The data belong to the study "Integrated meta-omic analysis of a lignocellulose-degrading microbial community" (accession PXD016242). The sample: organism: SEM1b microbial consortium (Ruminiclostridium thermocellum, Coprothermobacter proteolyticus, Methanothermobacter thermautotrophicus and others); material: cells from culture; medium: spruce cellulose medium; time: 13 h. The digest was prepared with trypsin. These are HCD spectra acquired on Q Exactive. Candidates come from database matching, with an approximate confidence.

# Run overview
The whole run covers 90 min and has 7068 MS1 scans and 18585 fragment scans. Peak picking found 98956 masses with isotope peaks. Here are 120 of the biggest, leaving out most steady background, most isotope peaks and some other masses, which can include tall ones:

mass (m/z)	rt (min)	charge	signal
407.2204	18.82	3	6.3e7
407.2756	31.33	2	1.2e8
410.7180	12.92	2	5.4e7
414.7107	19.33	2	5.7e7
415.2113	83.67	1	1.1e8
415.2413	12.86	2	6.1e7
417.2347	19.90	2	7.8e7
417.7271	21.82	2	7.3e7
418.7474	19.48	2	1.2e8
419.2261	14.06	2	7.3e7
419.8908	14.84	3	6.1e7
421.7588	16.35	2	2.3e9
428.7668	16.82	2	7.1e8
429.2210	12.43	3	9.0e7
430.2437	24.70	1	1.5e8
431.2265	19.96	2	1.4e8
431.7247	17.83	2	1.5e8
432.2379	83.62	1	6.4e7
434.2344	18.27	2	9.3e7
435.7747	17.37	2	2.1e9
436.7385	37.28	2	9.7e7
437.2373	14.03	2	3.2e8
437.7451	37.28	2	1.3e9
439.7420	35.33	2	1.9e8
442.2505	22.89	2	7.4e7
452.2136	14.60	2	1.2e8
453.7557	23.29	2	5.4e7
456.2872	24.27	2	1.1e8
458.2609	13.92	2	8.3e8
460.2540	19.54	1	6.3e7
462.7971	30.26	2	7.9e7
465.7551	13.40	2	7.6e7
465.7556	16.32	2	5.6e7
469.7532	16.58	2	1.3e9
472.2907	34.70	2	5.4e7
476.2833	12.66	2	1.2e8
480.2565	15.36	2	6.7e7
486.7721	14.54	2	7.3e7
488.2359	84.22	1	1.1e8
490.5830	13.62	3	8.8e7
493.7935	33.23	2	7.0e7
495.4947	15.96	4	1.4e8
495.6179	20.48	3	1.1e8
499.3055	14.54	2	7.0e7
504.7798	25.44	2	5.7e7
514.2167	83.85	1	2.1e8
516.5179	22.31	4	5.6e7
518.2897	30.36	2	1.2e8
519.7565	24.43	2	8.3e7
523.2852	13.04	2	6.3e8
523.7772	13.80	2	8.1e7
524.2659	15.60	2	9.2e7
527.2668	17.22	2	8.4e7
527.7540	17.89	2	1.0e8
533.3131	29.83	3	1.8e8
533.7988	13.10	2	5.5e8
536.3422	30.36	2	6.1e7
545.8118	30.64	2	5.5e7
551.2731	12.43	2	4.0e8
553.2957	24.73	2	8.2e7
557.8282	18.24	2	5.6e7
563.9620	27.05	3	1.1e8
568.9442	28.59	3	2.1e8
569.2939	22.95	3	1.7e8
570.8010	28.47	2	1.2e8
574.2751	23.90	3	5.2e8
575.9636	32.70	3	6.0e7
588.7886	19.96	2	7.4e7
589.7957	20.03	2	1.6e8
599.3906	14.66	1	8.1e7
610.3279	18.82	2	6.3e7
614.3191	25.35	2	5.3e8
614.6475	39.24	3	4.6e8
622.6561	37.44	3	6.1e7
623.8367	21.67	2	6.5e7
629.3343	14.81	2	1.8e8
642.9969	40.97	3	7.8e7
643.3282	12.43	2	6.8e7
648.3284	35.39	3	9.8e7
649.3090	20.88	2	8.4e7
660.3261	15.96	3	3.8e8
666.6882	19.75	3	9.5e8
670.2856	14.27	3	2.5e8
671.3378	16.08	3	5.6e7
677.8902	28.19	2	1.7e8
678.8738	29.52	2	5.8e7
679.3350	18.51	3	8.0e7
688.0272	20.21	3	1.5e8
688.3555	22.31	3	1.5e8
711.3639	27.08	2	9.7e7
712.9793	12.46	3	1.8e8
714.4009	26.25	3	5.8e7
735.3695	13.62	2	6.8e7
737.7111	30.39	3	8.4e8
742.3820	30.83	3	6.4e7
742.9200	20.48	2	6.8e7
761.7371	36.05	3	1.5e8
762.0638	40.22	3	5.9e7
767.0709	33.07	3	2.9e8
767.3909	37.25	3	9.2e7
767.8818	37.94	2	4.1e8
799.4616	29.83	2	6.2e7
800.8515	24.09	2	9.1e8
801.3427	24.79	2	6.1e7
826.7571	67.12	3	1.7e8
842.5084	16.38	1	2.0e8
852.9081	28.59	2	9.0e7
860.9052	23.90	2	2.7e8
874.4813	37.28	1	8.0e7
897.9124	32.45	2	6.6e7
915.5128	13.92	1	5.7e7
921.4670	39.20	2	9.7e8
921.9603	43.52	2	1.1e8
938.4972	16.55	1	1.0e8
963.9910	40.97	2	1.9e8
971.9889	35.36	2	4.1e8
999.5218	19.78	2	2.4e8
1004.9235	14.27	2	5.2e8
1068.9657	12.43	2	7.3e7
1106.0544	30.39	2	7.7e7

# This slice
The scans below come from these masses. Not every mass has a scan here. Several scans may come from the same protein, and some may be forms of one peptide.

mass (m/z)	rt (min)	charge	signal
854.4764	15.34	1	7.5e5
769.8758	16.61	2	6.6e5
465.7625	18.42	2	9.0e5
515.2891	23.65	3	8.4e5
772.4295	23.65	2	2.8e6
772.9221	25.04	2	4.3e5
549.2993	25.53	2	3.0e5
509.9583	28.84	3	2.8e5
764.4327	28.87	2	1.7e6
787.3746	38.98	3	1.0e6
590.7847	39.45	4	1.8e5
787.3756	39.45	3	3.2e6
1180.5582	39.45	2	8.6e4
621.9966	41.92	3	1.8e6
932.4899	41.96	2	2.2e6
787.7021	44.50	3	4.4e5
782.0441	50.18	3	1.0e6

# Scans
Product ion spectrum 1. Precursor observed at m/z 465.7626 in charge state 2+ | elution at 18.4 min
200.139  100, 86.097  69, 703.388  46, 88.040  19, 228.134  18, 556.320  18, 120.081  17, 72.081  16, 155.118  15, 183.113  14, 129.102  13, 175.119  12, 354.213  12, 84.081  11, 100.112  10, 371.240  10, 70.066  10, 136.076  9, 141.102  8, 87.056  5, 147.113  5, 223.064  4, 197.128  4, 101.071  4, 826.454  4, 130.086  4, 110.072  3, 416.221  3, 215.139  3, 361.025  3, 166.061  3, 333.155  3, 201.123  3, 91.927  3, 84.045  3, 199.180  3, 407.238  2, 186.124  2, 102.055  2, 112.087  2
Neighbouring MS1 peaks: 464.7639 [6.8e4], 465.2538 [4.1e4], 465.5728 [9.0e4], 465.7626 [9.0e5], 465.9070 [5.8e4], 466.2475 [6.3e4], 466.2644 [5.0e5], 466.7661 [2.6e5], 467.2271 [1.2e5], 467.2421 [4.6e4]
Peak assignments:
mz,ion
175.12,y1
371.24,y3
556.32,y5
703.39,y6
228.13,b2
354.21,y3-NH3
87.06,a1
200.14,a2
197.13,internal PV
333.16,internal FGQ
70.07,P immonium
72.08,V immonium
84.05,Q-NH3 immonium
86.10,L/I immonium
101.07,Q immonium
112.09,R-NH3 immonium
120.08,F immonium
Interpretation: NIFGQPVR
Match probability: 60%
Close rivals: n/a
Protein: Pyruvate:ferredoxin oxidoreductase (nifJ1, L7VLU8, Thermoclostridium stercorarium), if the peptide is right

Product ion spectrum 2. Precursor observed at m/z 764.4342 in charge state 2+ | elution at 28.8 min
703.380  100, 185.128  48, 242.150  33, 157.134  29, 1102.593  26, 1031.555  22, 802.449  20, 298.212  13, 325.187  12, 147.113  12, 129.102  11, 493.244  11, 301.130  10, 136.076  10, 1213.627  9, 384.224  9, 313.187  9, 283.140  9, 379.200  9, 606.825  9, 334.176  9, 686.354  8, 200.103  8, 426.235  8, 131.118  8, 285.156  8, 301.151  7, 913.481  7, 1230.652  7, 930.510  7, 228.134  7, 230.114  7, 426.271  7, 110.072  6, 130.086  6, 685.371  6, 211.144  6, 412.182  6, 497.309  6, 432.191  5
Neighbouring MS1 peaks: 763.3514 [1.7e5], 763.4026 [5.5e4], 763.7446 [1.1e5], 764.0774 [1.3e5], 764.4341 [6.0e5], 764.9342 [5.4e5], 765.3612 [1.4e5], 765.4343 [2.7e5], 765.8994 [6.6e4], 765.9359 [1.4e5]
Peak assignments:
mz,ion
147.11,y1
379.20,y3
493.24,y4
703.38,y6
802.45,y7
930.51,y8
1031.56,y9
1102.59,y10
1230.65,y11
185.13,b2
298.21,b3
426.27,b4
497.31,b5
129.10,y1-H2O
130.09,y1-NH3
685.37,y6-H2O
686.35,y6-NH3
913.48,y8-NH3
1213.63,y11-NH3
606.83,y11-H2O(2+)
157.13,a2
200.10,internal QA
211.14,internal PL
228.13,internal QV
230.11,internal TQ
242.15,internal IQ
283.14,internal QAT-H2O
301.15,internal QAT
313.19,internal IQA
325.19,internal QVP
426.24,internal TQVP
Interpretation: ALIQATQVPLNTMK
Match probability: 99%
Close rivals: n/a
Protein: Methenyltetrahydrofolate cyclohydrolase (COPRO5265_0481, B5Y7U3, Coprothermobacter proteolyticus)

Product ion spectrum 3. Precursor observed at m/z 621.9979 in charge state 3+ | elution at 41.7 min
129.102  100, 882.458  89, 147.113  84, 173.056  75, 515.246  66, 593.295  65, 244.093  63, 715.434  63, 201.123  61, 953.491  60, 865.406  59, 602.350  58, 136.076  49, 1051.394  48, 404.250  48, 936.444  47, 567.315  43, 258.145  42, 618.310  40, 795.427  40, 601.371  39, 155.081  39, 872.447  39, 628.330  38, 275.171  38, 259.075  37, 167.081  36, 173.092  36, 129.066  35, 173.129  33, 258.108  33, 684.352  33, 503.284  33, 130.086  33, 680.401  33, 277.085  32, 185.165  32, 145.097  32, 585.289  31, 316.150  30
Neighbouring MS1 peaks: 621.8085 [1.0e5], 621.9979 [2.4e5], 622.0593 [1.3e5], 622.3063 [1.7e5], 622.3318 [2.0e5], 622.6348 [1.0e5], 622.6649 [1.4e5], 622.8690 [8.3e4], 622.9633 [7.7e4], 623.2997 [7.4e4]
Peak assignments:
mz,ion
147.11,y1
404.25,y4
567.32,y5
680.40,y6
795.43,y7
882.46,y8
953.49,y9
173.09,b2
515.25,b5
628.33,b6
129.10,y1-H2O
130.09,y1-NH3
155.08,b2-H2O
145.10,a2
258.15,internal SVA
316.15,internal SDL
136.08,Y immonium
Interpretation: TAENVLPSVASDLYSGIK
Match probability: 99%
Close rivals: n/a
Protein: Methenyltetrahydrofolate cyclohydrolase (COPRO5265_0481, B5Y7U3, Coprothermobacter proteolyticus)

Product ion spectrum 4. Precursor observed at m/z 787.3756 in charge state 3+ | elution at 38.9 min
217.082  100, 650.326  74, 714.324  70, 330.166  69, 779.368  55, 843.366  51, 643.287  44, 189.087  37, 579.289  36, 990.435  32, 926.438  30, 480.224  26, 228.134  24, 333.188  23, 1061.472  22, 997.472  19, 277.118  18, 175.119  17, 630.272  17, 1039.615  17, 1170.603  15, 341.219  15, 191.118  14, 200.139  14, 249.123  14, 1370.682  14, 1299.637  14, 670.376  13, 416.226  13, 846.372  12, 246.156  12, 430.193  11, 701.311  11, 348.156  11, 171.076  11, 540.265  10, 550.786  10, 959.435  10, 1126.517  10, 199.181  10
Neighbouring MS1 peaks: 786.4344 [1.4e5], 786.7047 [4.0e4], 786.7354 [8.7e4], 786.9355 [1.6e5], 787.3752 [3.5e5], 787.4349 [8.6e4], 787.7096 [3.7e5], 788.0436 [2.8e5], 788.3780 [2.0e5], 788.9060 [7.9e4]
Peak assignments:
mz,ion
175.12,y1
246.16,y2
333.19,y3
480.22,y4
643.29,y5
714.32,y6
843.37,y7
990.44,y8
1061.47,y9
959.44,y17(2+)
217.08,b2
330.17,b3
670.38,b6
1170.60,b11
1299.64,b12
650.33,b12(2+)
1370.68,b13
416.23,y4-CH4SO
579.29,y5-CH4SO
779.37,y7-CH4SO
926.44,y8-CH4SO
997.47,y9-CH4SO
1126.52,y10-CH4SO
540.27,b5-NH3
189.09,a2
200.14,internal LN-CO
228.13,internal LN
249.12,internal FE-CO
277.12,internal FE
341.22,internal LLN
348.16,internal EAF
430.19,internal ADKD
Interpretation: SELLNLADKDAEAFEAYM(+15.99)SAR
Match probability: 99%
Close rivals: n/a
Protein: Methenyltetrahydrofolate cyclohydrolase (COPRO5265_0481, B5Y7U3, Coprothermobacter proteolyticus)

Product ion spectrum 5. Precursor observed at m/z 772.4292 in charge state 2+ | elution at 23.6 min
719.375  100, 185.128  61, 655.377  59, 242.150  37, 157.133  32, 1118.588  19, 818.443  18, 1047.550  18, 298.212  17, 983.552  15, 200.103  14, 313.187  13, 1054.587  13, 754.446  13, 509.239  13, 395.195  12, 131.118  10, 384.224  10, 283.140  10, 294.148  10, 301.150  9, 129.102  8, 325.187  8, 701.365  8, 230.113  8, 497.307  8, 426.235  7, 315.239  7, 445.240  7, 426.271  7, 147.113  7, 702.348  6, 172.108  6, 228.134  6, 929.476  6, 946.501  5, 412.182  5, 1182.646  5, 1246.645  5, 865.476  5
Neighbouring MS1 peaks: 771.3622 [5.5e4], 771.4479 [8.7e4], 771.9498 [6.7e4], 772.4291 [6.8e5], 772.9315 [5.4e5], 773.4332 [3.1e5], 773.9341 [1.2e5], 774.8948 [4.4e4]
Against scan 2, this peptide measures about 15.99 Da heavier. Recurring here: that scan's b2, b3, b4, b5 and y1. Shifted by that mass: scan 2's y3 to 395.20, y4 to 509.24, y6 to 719.38, y7 to 818.44, y8 to 946.50.
Peak assignments:
mz,ion
147.11,y1
294.15,y2
395.20,y3
509.24,y4
719.38,y6
818.44,y7
946.50,y8
1047.55,y9
1118.59,y10
1246.65,y11
185.13,b2
298.21,b3
426.27,b4
497.31,b5
129.10,y1-H2O
445.24,y4-CH4SO
655.38,y6-CH4SO
701.37,y6-H2O
702.35,y6-NH3
754.45,y7-CH4SO
929.48,y8-NH3
983.55,y9-CH4SO
1054.59,y10-CH4SO
1182.65,y11-CH4SO
157.13,a2
172.11,internal QA-CO
200.10,internal QA
228.13,internal QV
230.11,internal TQ
242.15,internal IQ
283.14,internal QAT-H2O
301.15,internal QAT
313.19,internal IQA
325.19,internal QVP
426.24,internal TQVP
Interpretation: ALIQATQVPLNTM(+15.99)K
Match probability: 99%
Close rivals: n/a
Protein: Methenyltetrahydrofolate cyclohydrolase (COPRO5265_0481, B5Y7U3, Coprothermobacter proteolyticus)

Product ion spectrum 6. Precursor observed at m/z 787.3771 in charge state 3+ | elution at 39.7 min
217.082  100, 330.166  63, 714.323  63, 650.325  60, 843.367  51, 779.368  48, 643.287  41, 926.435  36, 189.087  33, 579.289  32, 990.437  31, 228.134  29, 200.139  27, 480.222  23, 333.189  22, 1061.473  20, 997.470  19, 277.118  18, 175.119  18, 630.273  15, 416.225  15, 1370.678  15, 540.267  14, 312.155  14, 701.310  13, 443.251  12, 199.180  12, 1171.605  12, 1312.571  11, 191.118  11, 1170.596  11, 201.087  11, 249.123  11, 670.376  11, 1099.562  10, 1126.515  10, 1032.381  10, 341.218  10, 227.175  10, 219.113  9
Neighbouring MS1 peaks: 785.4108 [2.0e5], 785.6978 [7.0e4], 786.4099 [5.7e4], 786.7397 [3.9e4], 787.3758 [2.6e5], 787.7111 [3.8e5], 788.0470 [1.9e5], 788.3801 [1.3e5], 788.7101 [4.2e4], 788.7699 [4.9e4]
Same precursor as scan 4. Shared peaks include that scan's y1, y3, y4, y5, y6, y7, y8 and y9.
Peak assignments:
mz,ion
175.12,y1
333.19,y3
480.22,y4
643.29,y5
714.32,y6
843.37,y7
990.44,y8
1061.47,y9
217.08,b2
330.17,b3
443.25,b4
670.38,b6
1099.56,b10
1170.60,b11
650.33,b12(2+)
1370.68,b13
416.23,y4-CH4SO
579.29,y5-CH4SO
779.37,y7-CH4SO
926.44,y8-CH4SO
997.47,y9-CH4SO
1126.52,y10-CH4SO
312.16,b3-H2O
540.27,b5-NH3
189.09,a2
191.12,internal AF-CO
199.18,internal LL-CO
200.14,internal LN-CO
201.09,internal AE
219.11,internal AF
227.18,internal LL
228.13,internal LN
249.12,internal FE-CO
277.12,internal FE
341.22,internal LLN
1171.61,b11 isotope
Interpretation: SELLNLADKDAEAFEAYM(+15.99)SAR
Match probability: 99%
Close rivals: n/a
Protein: Methenyltetrahydrofolate cyclohydrolase (COPRO5265_0481, B5Y7U3, Coprothermobacter proteolyticus)

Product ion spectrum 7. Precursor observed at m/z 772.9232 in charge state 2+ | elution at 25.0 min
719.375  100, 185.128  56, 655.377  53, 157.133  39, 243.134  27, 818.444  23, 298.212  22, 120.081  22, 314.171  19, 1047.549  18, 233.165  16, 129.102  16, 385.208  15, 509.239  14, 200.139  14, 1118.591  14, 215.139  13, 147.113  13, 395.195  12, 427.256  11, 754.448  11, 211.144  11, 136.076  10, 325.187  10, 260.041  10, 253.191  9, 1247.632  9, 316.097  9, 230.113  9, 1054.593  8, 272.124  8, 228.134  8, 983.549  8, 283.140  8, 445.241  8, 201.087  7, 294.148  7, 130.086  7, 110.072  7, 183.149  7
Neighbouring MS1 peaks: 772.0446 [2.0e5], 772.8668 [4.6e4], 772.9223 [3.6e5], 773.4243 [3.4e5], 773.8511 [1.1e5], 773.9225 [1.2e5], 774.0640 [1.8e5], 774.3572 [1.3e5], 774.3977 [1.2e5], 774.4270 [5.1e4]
Against scan 5, this peptide measures about 0.99 Da heavier. The peaks in common include that scan's y1, y2, y3, y4, y6, y7, y9 and y10. Moved by the same mass: scan 5's b4 to 427.26, y11 to 1247.63.
Peak assignments:
mz,ion
147.11,y1
294.15,y2
395.20,y3
509.24,y4
719.38,y6
818.44,y7
1047.55,y9
1118.59,y10
1247.63,y11
185.13,b2
298.21,b3
427.26,b4
129.10,y1-H2O
130.09,y1-NH3
445.24,y4-CH4SO
655.38,y6-CH4SO
754.45,y7-CH4SO
983.55,y9-CH4SO
1054.59,y10-CH4SO
157.13,a2
183.15,internal PL-CO
200.14,internal QV-CO
201.09,internal Q(+0.98)A
211.14,internal PL
215.14,internal IQ(+0.98)-CO
228.13,internal QV
230.11,internal TQ
243.13,internal IQ(+0.98)
314.17,internal IQ(+0.98)A
325.19,internal QVP
Interpretation: ALIQ(+0.98)ATQVPLNTM(+15.99)K
Match probability: 99%
Close rivals: n/a
Protein: Methenyltetrahydrofolate cyclohydrolase (COPRO5265_0481, B5Y7U3, Coprothermobacter proteolyticus)

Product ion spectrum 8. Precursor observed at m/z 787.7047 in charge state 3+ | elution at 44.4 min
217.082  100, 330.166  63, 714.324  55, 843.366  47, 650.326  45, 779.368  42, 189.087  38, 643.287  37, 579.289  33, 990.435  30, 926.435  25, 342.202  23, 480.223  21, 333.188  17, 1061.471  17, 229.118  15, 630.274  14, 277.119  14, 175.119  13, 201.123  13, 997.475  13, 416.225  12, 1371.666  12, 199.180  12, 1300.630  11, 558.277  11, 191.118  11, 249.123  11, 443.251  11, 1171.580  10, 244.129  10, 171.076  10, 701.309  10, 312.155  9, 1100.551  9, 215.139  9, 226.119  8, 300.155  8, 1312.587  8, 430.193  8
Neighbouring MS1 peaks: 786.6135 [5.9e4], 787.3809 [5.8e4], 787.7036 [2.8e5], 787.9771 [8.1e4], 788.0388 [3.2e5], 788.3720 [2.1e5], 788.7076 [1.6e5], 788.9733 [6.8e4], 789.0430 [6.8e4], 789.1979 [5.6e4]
Against scan 6, this peptide measures about 0.98 Da heavier. Shared peaks include scan 6's y1, y3, y4, y5, y6, y7, y8 and y9. Moved by the same mass: that scan's b10 to 1100.55, b11 to 1171.58, b13 to 1371.67.
Peak assignments:
mz,ion
175.12,y1
333.19,y3
480.22,y4
643.29,y5
714.32,y6
843.37,y7
990.44,y8
1061.47,y9
217.08,b2
330.17,b3
443.25,b4
558.28,b5
1100.55,b10
1171.58,b11
1300.63,b12
1371.67,b13
416.23,y4-CH4SO
579.29,y5-CH4SO
650.33,y6-CH4SO
779.37,y7-CH4SO
926.44,y8-CH4SO
997.48,y9-CH4SO
1312.59,y12-CH4SO
312.16,b3-H2O
189.09,a2
201.12,internal LN(+0.98)-CO
229.12,internal LN(+0.98)
244.13,internal DK
249.12,internal FE-CO
277.12,internal FE
300.16,internal N(+0.98)LA
342.20,internal LLN(+0.98)
430.19,internal ADKD
Interpretation: SELLN(+0.98)LADKDAEAFEAYM(+15.99)SAR
Match probability: 98%
Close rivals: n/a
Protein: Methenyltetrahydrofolate cyclohydrolase (COPRO5265_0481, B5Y7U3, Coprothermobacter proteolyticus)

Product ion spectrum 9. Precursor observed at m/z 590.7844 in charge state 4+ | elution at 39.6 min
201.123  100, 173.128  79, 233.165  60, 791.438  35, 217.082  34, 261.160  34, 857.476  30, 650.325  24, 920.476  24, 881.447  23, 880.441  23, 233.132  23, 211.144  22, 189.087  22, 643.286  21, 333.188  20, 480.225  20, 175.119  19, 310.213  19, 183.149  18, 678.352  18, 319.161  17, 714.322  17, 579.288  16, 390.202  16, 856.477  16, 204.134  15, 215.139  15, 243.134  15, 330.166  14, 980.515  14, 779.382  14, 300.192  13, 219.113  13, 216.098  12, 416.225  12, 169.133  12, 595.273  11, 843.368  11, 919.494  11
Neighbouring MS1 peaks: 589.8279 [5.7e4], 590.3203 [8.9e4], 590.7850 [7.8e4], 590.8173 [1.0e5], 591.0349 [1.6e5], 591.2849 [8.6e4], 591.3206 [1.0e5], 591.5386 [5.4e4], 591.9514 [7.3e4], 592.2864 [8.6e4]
Same neutral mass as scan 6, in a different charge state and at about the same time. Shared peaks include scan 6's b3, b12(2+), y1, y3, y4, y5, y6 and y7.
Peak assignments:
mz,ion
175.12,y1
333.19,y3
480.23,y4
643.29,y5
714.32,y6
843.37,y7
217.08,b2
330.17,b3
650.33,b12(2+)
416.23,y4-CH4SO
579.29,y5-CH4SO
189.09,a2
Interpretation: SELLNLADKDAEAFEAYM(+15.99)SAR
Match probability: 90%
Close rivals: n/a
Protein: Methenyltetrahydrofolate cyclohydrolase (COPRO5265_0481, B5Y7U3, Coprothermobacter proteolyticus)

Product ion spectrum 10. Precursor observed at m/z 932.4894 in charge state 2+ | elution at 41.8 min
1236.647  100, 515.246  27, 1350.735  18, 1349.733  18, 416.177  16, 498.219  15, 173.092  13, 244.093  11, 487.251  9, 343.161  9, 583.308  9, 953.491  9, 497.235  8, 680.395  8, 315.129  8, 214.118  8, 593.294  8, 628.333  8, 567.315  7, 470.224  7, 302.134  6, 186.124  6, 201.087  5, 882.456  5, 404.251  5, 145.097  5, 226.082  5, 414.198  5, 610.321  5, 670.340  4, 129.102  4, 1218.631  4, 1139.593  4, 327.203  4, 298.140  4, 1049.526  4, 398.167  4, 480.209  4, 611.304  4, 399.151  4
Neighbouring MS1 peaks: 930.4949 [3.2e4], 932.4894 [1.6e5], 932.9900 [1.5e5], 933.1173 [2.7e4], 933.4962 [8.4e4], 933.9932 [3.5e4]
The same neutral mass as scan 3, at another charge and at about the same time. The peaks in common include that scan's b2, b5, b6, y4, y5, y6, y8 and y9.
Peak assignments:
mz,ion
404.25,y4
567.32,y5
680.40,y6
882.46,y8
953.49,y9
1139.59,y11
1236.65,y12
1349.73,y13
173.09,b2
302.13,b3
416.18,b4
515.25,b5
628.33,b6
129.10,y1-H2O
1218.63,y12-H2O
398.17,b4-H2O
399.15,b4-NH3
497.24,b5-H2O
498.22,b5-NH3
610.32,b6-H2O
611.30,b6-NH3
145.10,a2
487.25,a5
186.12,internal NV-CO
201.09,internal AE
214.12,internal NV
226.08,internal EN-H2O
244.09,internal EN
315.13,internal AEN
327.20,internal NVL
343.16,internal ENV
414.20,internal AENV
1350.74,y13 isotope
Interpretation: TAENVLPSVASDLYSGIK
Match probability: 99%
Close rivals: n/a
Protein: Methenyltetrahydrofolate cyclohydrolase (COPRO5265_0481, B5Y7U3, Coprothermobacter proteolyticus)

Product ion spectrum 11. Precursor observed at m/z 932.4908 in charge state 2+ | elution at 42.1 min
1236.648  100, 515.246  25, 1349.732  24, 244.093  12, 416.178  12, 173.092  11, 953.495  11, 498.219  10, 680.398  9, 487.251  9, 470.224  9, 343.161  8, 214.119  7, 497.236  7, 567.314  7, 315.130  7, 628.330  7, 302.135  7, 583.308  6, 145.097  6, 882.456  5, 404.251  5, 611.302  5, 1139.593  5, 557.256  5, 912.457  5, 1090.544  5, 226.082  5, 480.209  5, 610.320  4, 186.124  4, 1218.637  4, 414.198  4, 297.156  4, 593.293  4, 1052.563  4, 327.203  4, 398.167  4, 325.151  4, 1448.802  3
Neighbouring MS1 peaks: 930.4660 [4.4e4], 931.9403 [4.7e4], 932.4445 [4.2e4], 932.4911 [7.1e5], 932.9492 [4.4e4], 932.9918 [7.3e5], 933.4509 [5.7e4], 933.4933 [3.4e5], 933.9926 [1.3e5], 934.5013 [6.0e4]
The same precursor as scan 10 and at about the same time. Shared peaks include scan 10's y4, y5, y6, y8, y9, y11, y12 and y13.
Peak assignments:
mz,ion
404.25,y4
567.31,y5
680.40,y6
882.46,y8
953.50,y9
1052.56,y10
1139.59,y11
1236.65,y12
1349.73,y13
1448.80,y14
173.09,b2
302.14,b3
416.18,b4
515.25,b5
628.33,b6
1218.64,y12-H2O
398.17,b4-H2O
497.24,b5-H2O
498.22,b5-NH3
610.32,b6-H2O
611.30,b6-NH3
145.10,a2
487.25,a5
186.12,internal NV-CO
214.12,internal NV
226.08,internal EN-H2O
244.09,internal EN
315.13,internal AEN
325.15,internal ENV-H2O
327.20,internal NVL
343.16,internal ENV
414.20,internal AENV
557.26,internal PSVASD
Interpretation: TAENVLPSVASDLYSGIK
Match probability: 99%
Close rivals: n/a
Protein: Methenyltetrahydrofolate cyclohydrolase (COPRO5265_0481, B5Y7U3, Coprothermobacter proteolyticus)

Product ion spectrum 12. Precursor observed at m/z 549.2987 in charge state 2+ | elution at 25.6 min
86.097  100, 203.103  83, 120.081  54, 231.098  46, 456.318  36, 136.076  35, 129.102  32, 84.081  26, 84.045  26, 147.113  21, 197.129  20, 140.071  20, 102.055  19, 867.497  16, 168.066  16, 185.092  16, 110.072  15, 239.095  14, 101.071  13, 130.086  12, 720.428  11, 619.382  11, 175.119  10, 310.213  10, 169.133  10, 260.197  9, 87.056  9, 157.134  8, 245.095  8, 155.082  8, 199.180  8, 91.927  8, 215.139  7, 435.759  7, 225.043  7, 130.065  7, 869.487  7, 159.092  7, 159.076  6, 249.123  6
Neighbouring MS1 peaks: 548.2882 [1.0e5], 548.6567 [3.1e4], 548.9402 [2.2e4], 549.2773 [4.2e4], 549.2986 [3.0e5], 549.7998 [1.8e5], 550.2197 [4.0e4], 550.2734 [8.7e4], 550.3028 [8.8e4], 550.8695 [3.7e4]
Peak assignments:
mz,ion
147.11,y1
260.20,y2
456.32,y4
619.38,y5
720.43,y6
867.50,y7
231.10,b2
129.10,y1-H2O
130.09,y1-NH3
203.10,a2
169.13,internal PV-CO
197.13,internal PV
249.12,internal FT
310.21,internal PVI
84.05,E-H2O immonium
84.08,K-NH3 immonium
86.10,L/I immonium
102.06,E immonium
120.08,F immonium
136.08,Y immonium
Interpretation: TEFTYPVIK
Match probability: 98%
Close rivals: n/a
Protein: DUF3298 domain-containing protein (Cthe_2311, A3DHT4, Acetivibrio thermocellus)

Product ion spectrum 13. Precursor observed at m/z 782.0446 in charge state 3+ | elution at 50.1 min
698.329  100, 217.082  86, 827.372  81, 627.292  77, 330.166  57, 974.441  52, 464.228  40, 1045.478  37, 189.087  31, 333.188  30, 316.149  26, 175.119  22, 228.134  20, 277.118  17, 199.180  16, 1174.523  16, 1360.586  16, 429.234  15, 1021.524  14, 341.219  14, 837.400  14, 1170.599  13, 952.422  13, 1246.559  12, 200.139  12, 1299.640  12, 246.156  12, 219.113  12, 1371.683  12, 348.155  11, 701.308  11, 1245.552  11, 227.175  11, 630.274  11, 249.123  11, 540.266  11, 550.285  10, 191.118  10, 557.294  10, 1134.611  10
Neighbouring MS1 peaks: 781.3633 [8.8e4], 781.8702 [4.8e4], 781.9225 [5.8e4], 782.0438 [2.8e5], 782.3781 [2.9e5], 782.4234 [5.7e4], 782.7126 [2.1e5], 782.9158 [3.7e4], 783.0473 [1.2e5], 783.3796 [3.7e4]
Against scan 4, this peptide measures about 15.99 Da lighter. The peaks in common include that scan's b2, b3, b11, b12, y1, y2 and y3. Shifted by that mass: scan 4's y4 to 464.23, y5 to 627.29, y6 to 698.33, y7 to 827.37, y8 to 974.44.
Peak assignments:
mz,ion
175.12,y1
246.16,y2
333.19,y3
464.23,y4
627.29,y5
698.33,y6
827.37,y7
974.44,y8
1045.48,y9
1174.52,y10
1245.55,y11
1360.59,y12
217.08,b2
330.17,b3
557.29,b5
550.29,b10(2+)
1170.60,b11
1299.64,b12
540.27,b5-NH3
189.09,a2
191.12,internal AF-CO
199.18,internal LL-CO
200.14,internal LN-CO
219.11,internal AF
227.18,internal LL
228.13,internal LN
249.12,internal FE-CO
277.12,internal FE
341.22,internal LLN
348.16,internal EAF
1246.56,y11 isotope
Interpretation: SELLNLADKDAEAFEAYMSAR
Match probability: 99%
Close rivals: n/a
Protein: Methenyltetrahydrofolate cyclohydrolase (COPRO5265_0481, B5Y7U3, Coprothermobacter proteolyticus)

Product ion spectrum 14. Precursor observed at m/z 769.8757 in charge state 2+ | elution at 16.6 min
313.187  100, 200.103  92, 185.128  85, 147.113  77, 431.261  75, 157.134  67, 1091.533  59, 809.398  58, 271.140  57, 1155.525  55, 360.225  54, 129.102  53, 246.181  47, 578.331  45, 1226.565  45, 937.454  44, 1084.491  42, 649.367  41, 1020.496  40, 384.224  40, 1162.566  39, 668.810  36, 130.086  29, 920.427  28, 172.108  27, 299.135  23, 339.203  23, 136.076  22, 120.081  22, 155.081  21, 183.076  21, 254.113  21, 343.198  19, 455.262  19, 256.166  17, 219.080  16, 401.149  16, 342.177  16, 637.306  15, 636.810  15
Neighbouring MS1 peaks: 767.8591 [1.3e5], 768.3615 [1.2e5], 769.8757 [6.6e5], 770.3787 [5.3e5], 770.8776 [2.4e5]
Peak assignments:
mz,ion
147.11,y1
246.18,y2
360.23,y3
431.26,y4
578.33,y5
649.37,y6
809.40,y7
937.45,y8
1084.49,y9
1155.53,y10
1226.57,y11
185.13,b2
313.19,b3
384.22,b4
455.26,b5
129.10,y1-H2O
130.09,y1-NH3
343.20,y3-NH3
920.43,y8-NH3
1020.50,y9-CH4SO
1091.53,y10-CH4SO
1162.57,y11-CH4SO
157.13,a2
172.11,internal AQ-CO
200.10,internal AQ
219.08,internal AM(+15.99)
271.14,internal AQA
342.18,internal AQAA
120.08,F immonium
Interpretation: LAQAAM(+15.99)QC(+57.02)AFANVK
Match probability: 99%
Close rivals: n/a
Protein: Methenyltetrahydrofolate cyclohydrolase (COPRO5265_0481, B5Y7U3, Coprothermobacter proteolyticus)

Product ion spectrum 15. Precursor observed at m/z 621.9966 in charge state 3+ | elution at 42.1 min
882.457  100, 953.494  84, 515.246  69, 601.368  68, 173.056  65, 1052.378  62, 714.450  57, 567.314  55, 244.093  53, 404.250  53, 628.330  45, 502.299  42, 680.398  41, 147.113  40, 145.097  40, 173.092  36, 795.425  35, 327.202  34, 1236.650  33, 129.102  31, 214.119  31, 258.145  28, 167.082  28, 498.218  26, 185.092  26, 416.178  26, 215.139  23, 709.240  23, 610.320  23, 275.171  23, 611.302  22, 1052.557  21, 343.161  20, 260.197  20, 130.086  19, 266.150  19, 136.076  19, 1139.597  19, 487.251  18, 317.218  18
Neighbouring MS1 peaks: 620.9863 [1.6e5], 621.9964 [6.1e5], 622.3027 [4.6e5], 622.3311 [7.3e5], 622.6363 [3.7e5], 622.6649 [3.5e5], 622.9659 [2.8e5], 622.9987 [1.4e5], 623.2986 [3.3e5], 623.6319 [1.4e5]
The same neutral mass as scan 11, in a different charge state and at about the same time. Shared peaks include that scan's y4, y5, y6, y8, y9, y10, y11 and y12.
Peak assignments:
mz,ion
147.11,y1
260.20,y2
317.22,y3
404.25,y4
567.31,y5
680.40,y6
795.43,y7
882.46,y8
953.49,y9
1052.56,y10
1139.60,y11
1236.65,y12
173.09,b2
416.18,b4
515.25,b5
628.33,b6
129.10,y1-H2O
130.09,y1-NH3
498.22,b5-NH3
610.32,b6-H2O
611.30,b6-NH3
145.10,a2
487.25,a5
167.08,internal PS-H2O
185.09,internal PS
214.12,internal NV
244.09,internal EN
258.15,internal SVA
327.20,internal NVL
343.16,internal ENV
136.08,Y immonium
Interpretation: TAENVLPSVASDLYSGIK
Match probability: 99%
Close rivals: n/a
Protein: Methenyltetrahydrofolate cyclohydrolase (COPRO5265_0481, B5Y7U3, Coprothermobacter proteolyticus)

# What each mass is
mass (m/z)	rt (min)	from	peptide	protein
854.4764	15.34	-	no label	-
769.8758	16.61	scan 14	LAQAAM(+15.99)QC(+57.02)AFANVK	Methenyltetrahydrofolate cyclohydrolase (B5Y7U3)
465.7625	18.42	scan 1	NIFGQPVR (uncertain)	nifJ1, if the peptide is right
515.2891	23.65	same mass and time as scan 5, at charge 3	ALIQATQVPLNTM(+15.99)K	Methenyltetrahydrofolate cyclohydrolase (B5Y7U3)
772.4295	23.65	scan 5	ALIQATQVPLNTM(+15.99)K	Methenyltetrahydrofolate cyclohydrolase (B5Y7U3)
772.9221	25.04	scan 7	ALIQ(+0.98)ATQVPLNTM(+15.99)K	Methenyltetrahydrofolate cyclohydrolase (B5Y7U3)
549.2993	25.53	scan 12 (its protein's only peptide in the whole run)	TEFTYPVIK	DUF3298 domain-containing protein (A3DHT4) (rests on one peptide)
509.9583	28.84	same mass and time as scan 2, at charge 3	ALIQATQVPLNTMK	Methenyltetrahydrofolate cyclohydrolase (B5Y7U3)
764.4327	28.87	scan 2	ALIQATQVPLNTMK	Methenyltetrahydrofolate cyclohydrolase (B5Y7U3)
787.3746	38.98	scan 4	SELLNLADKDAEAFEAYM(+15.99)SAR	Methenyltetrahydrofolate cyclohydrolase (B5Y7U3)
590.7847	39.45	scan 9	SELLNLADKDAEAFEAYM(+15.99)SAR	Methenyltetrahydrofolate cyclohydrolase (B5Y7U3)
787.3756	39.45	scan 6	SELLNLADKDAEAFEAYM(+15.99)SAR	Methenyltetrahydrofolate cyclohydrolase (B5Y7U3)
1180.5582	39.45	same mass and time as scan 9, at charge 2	SELLNLADKDAEAFEAYM(+15.99)SAR	Methenyltetrahydrofolate cyclohydrolase (B5Y7U3)
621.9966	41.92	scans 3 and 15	TAENVLPSVASDLYSGIK	Methenyltetrahydrofolate cyclohydrolase (B5Y7U3)
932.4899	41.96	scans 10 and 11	TAENVLPSVASDLYSGIK	Methenyltetrahydrofolate cyclohydrolase (B5Y7U3)
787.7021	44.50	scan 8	SELLN(+0.98)LADKDAEAFEAYM(+15.99)SAR	Methenyltetrahydrofolate cyclohydrolase (B5Y7U3)
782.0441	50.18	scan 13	SELLNLADKDAEAFEAYMSAR	Methenyltetrahydrofolate cyclohydrolase (B5Y7U3)

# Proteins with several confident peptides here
- Scans 2, 3, 4, 5, 6, 7, 8, 9, 10, 11, 13, 14 and 15: 4 peptides of Methenyltetrahydrofolate cyclohydrolase (COPRO5265_0481, B5Y7U3, Coprothermobacter proteolyticus). These scans cover residues 66-86, 106-119 and 132-163 of its 202 residues.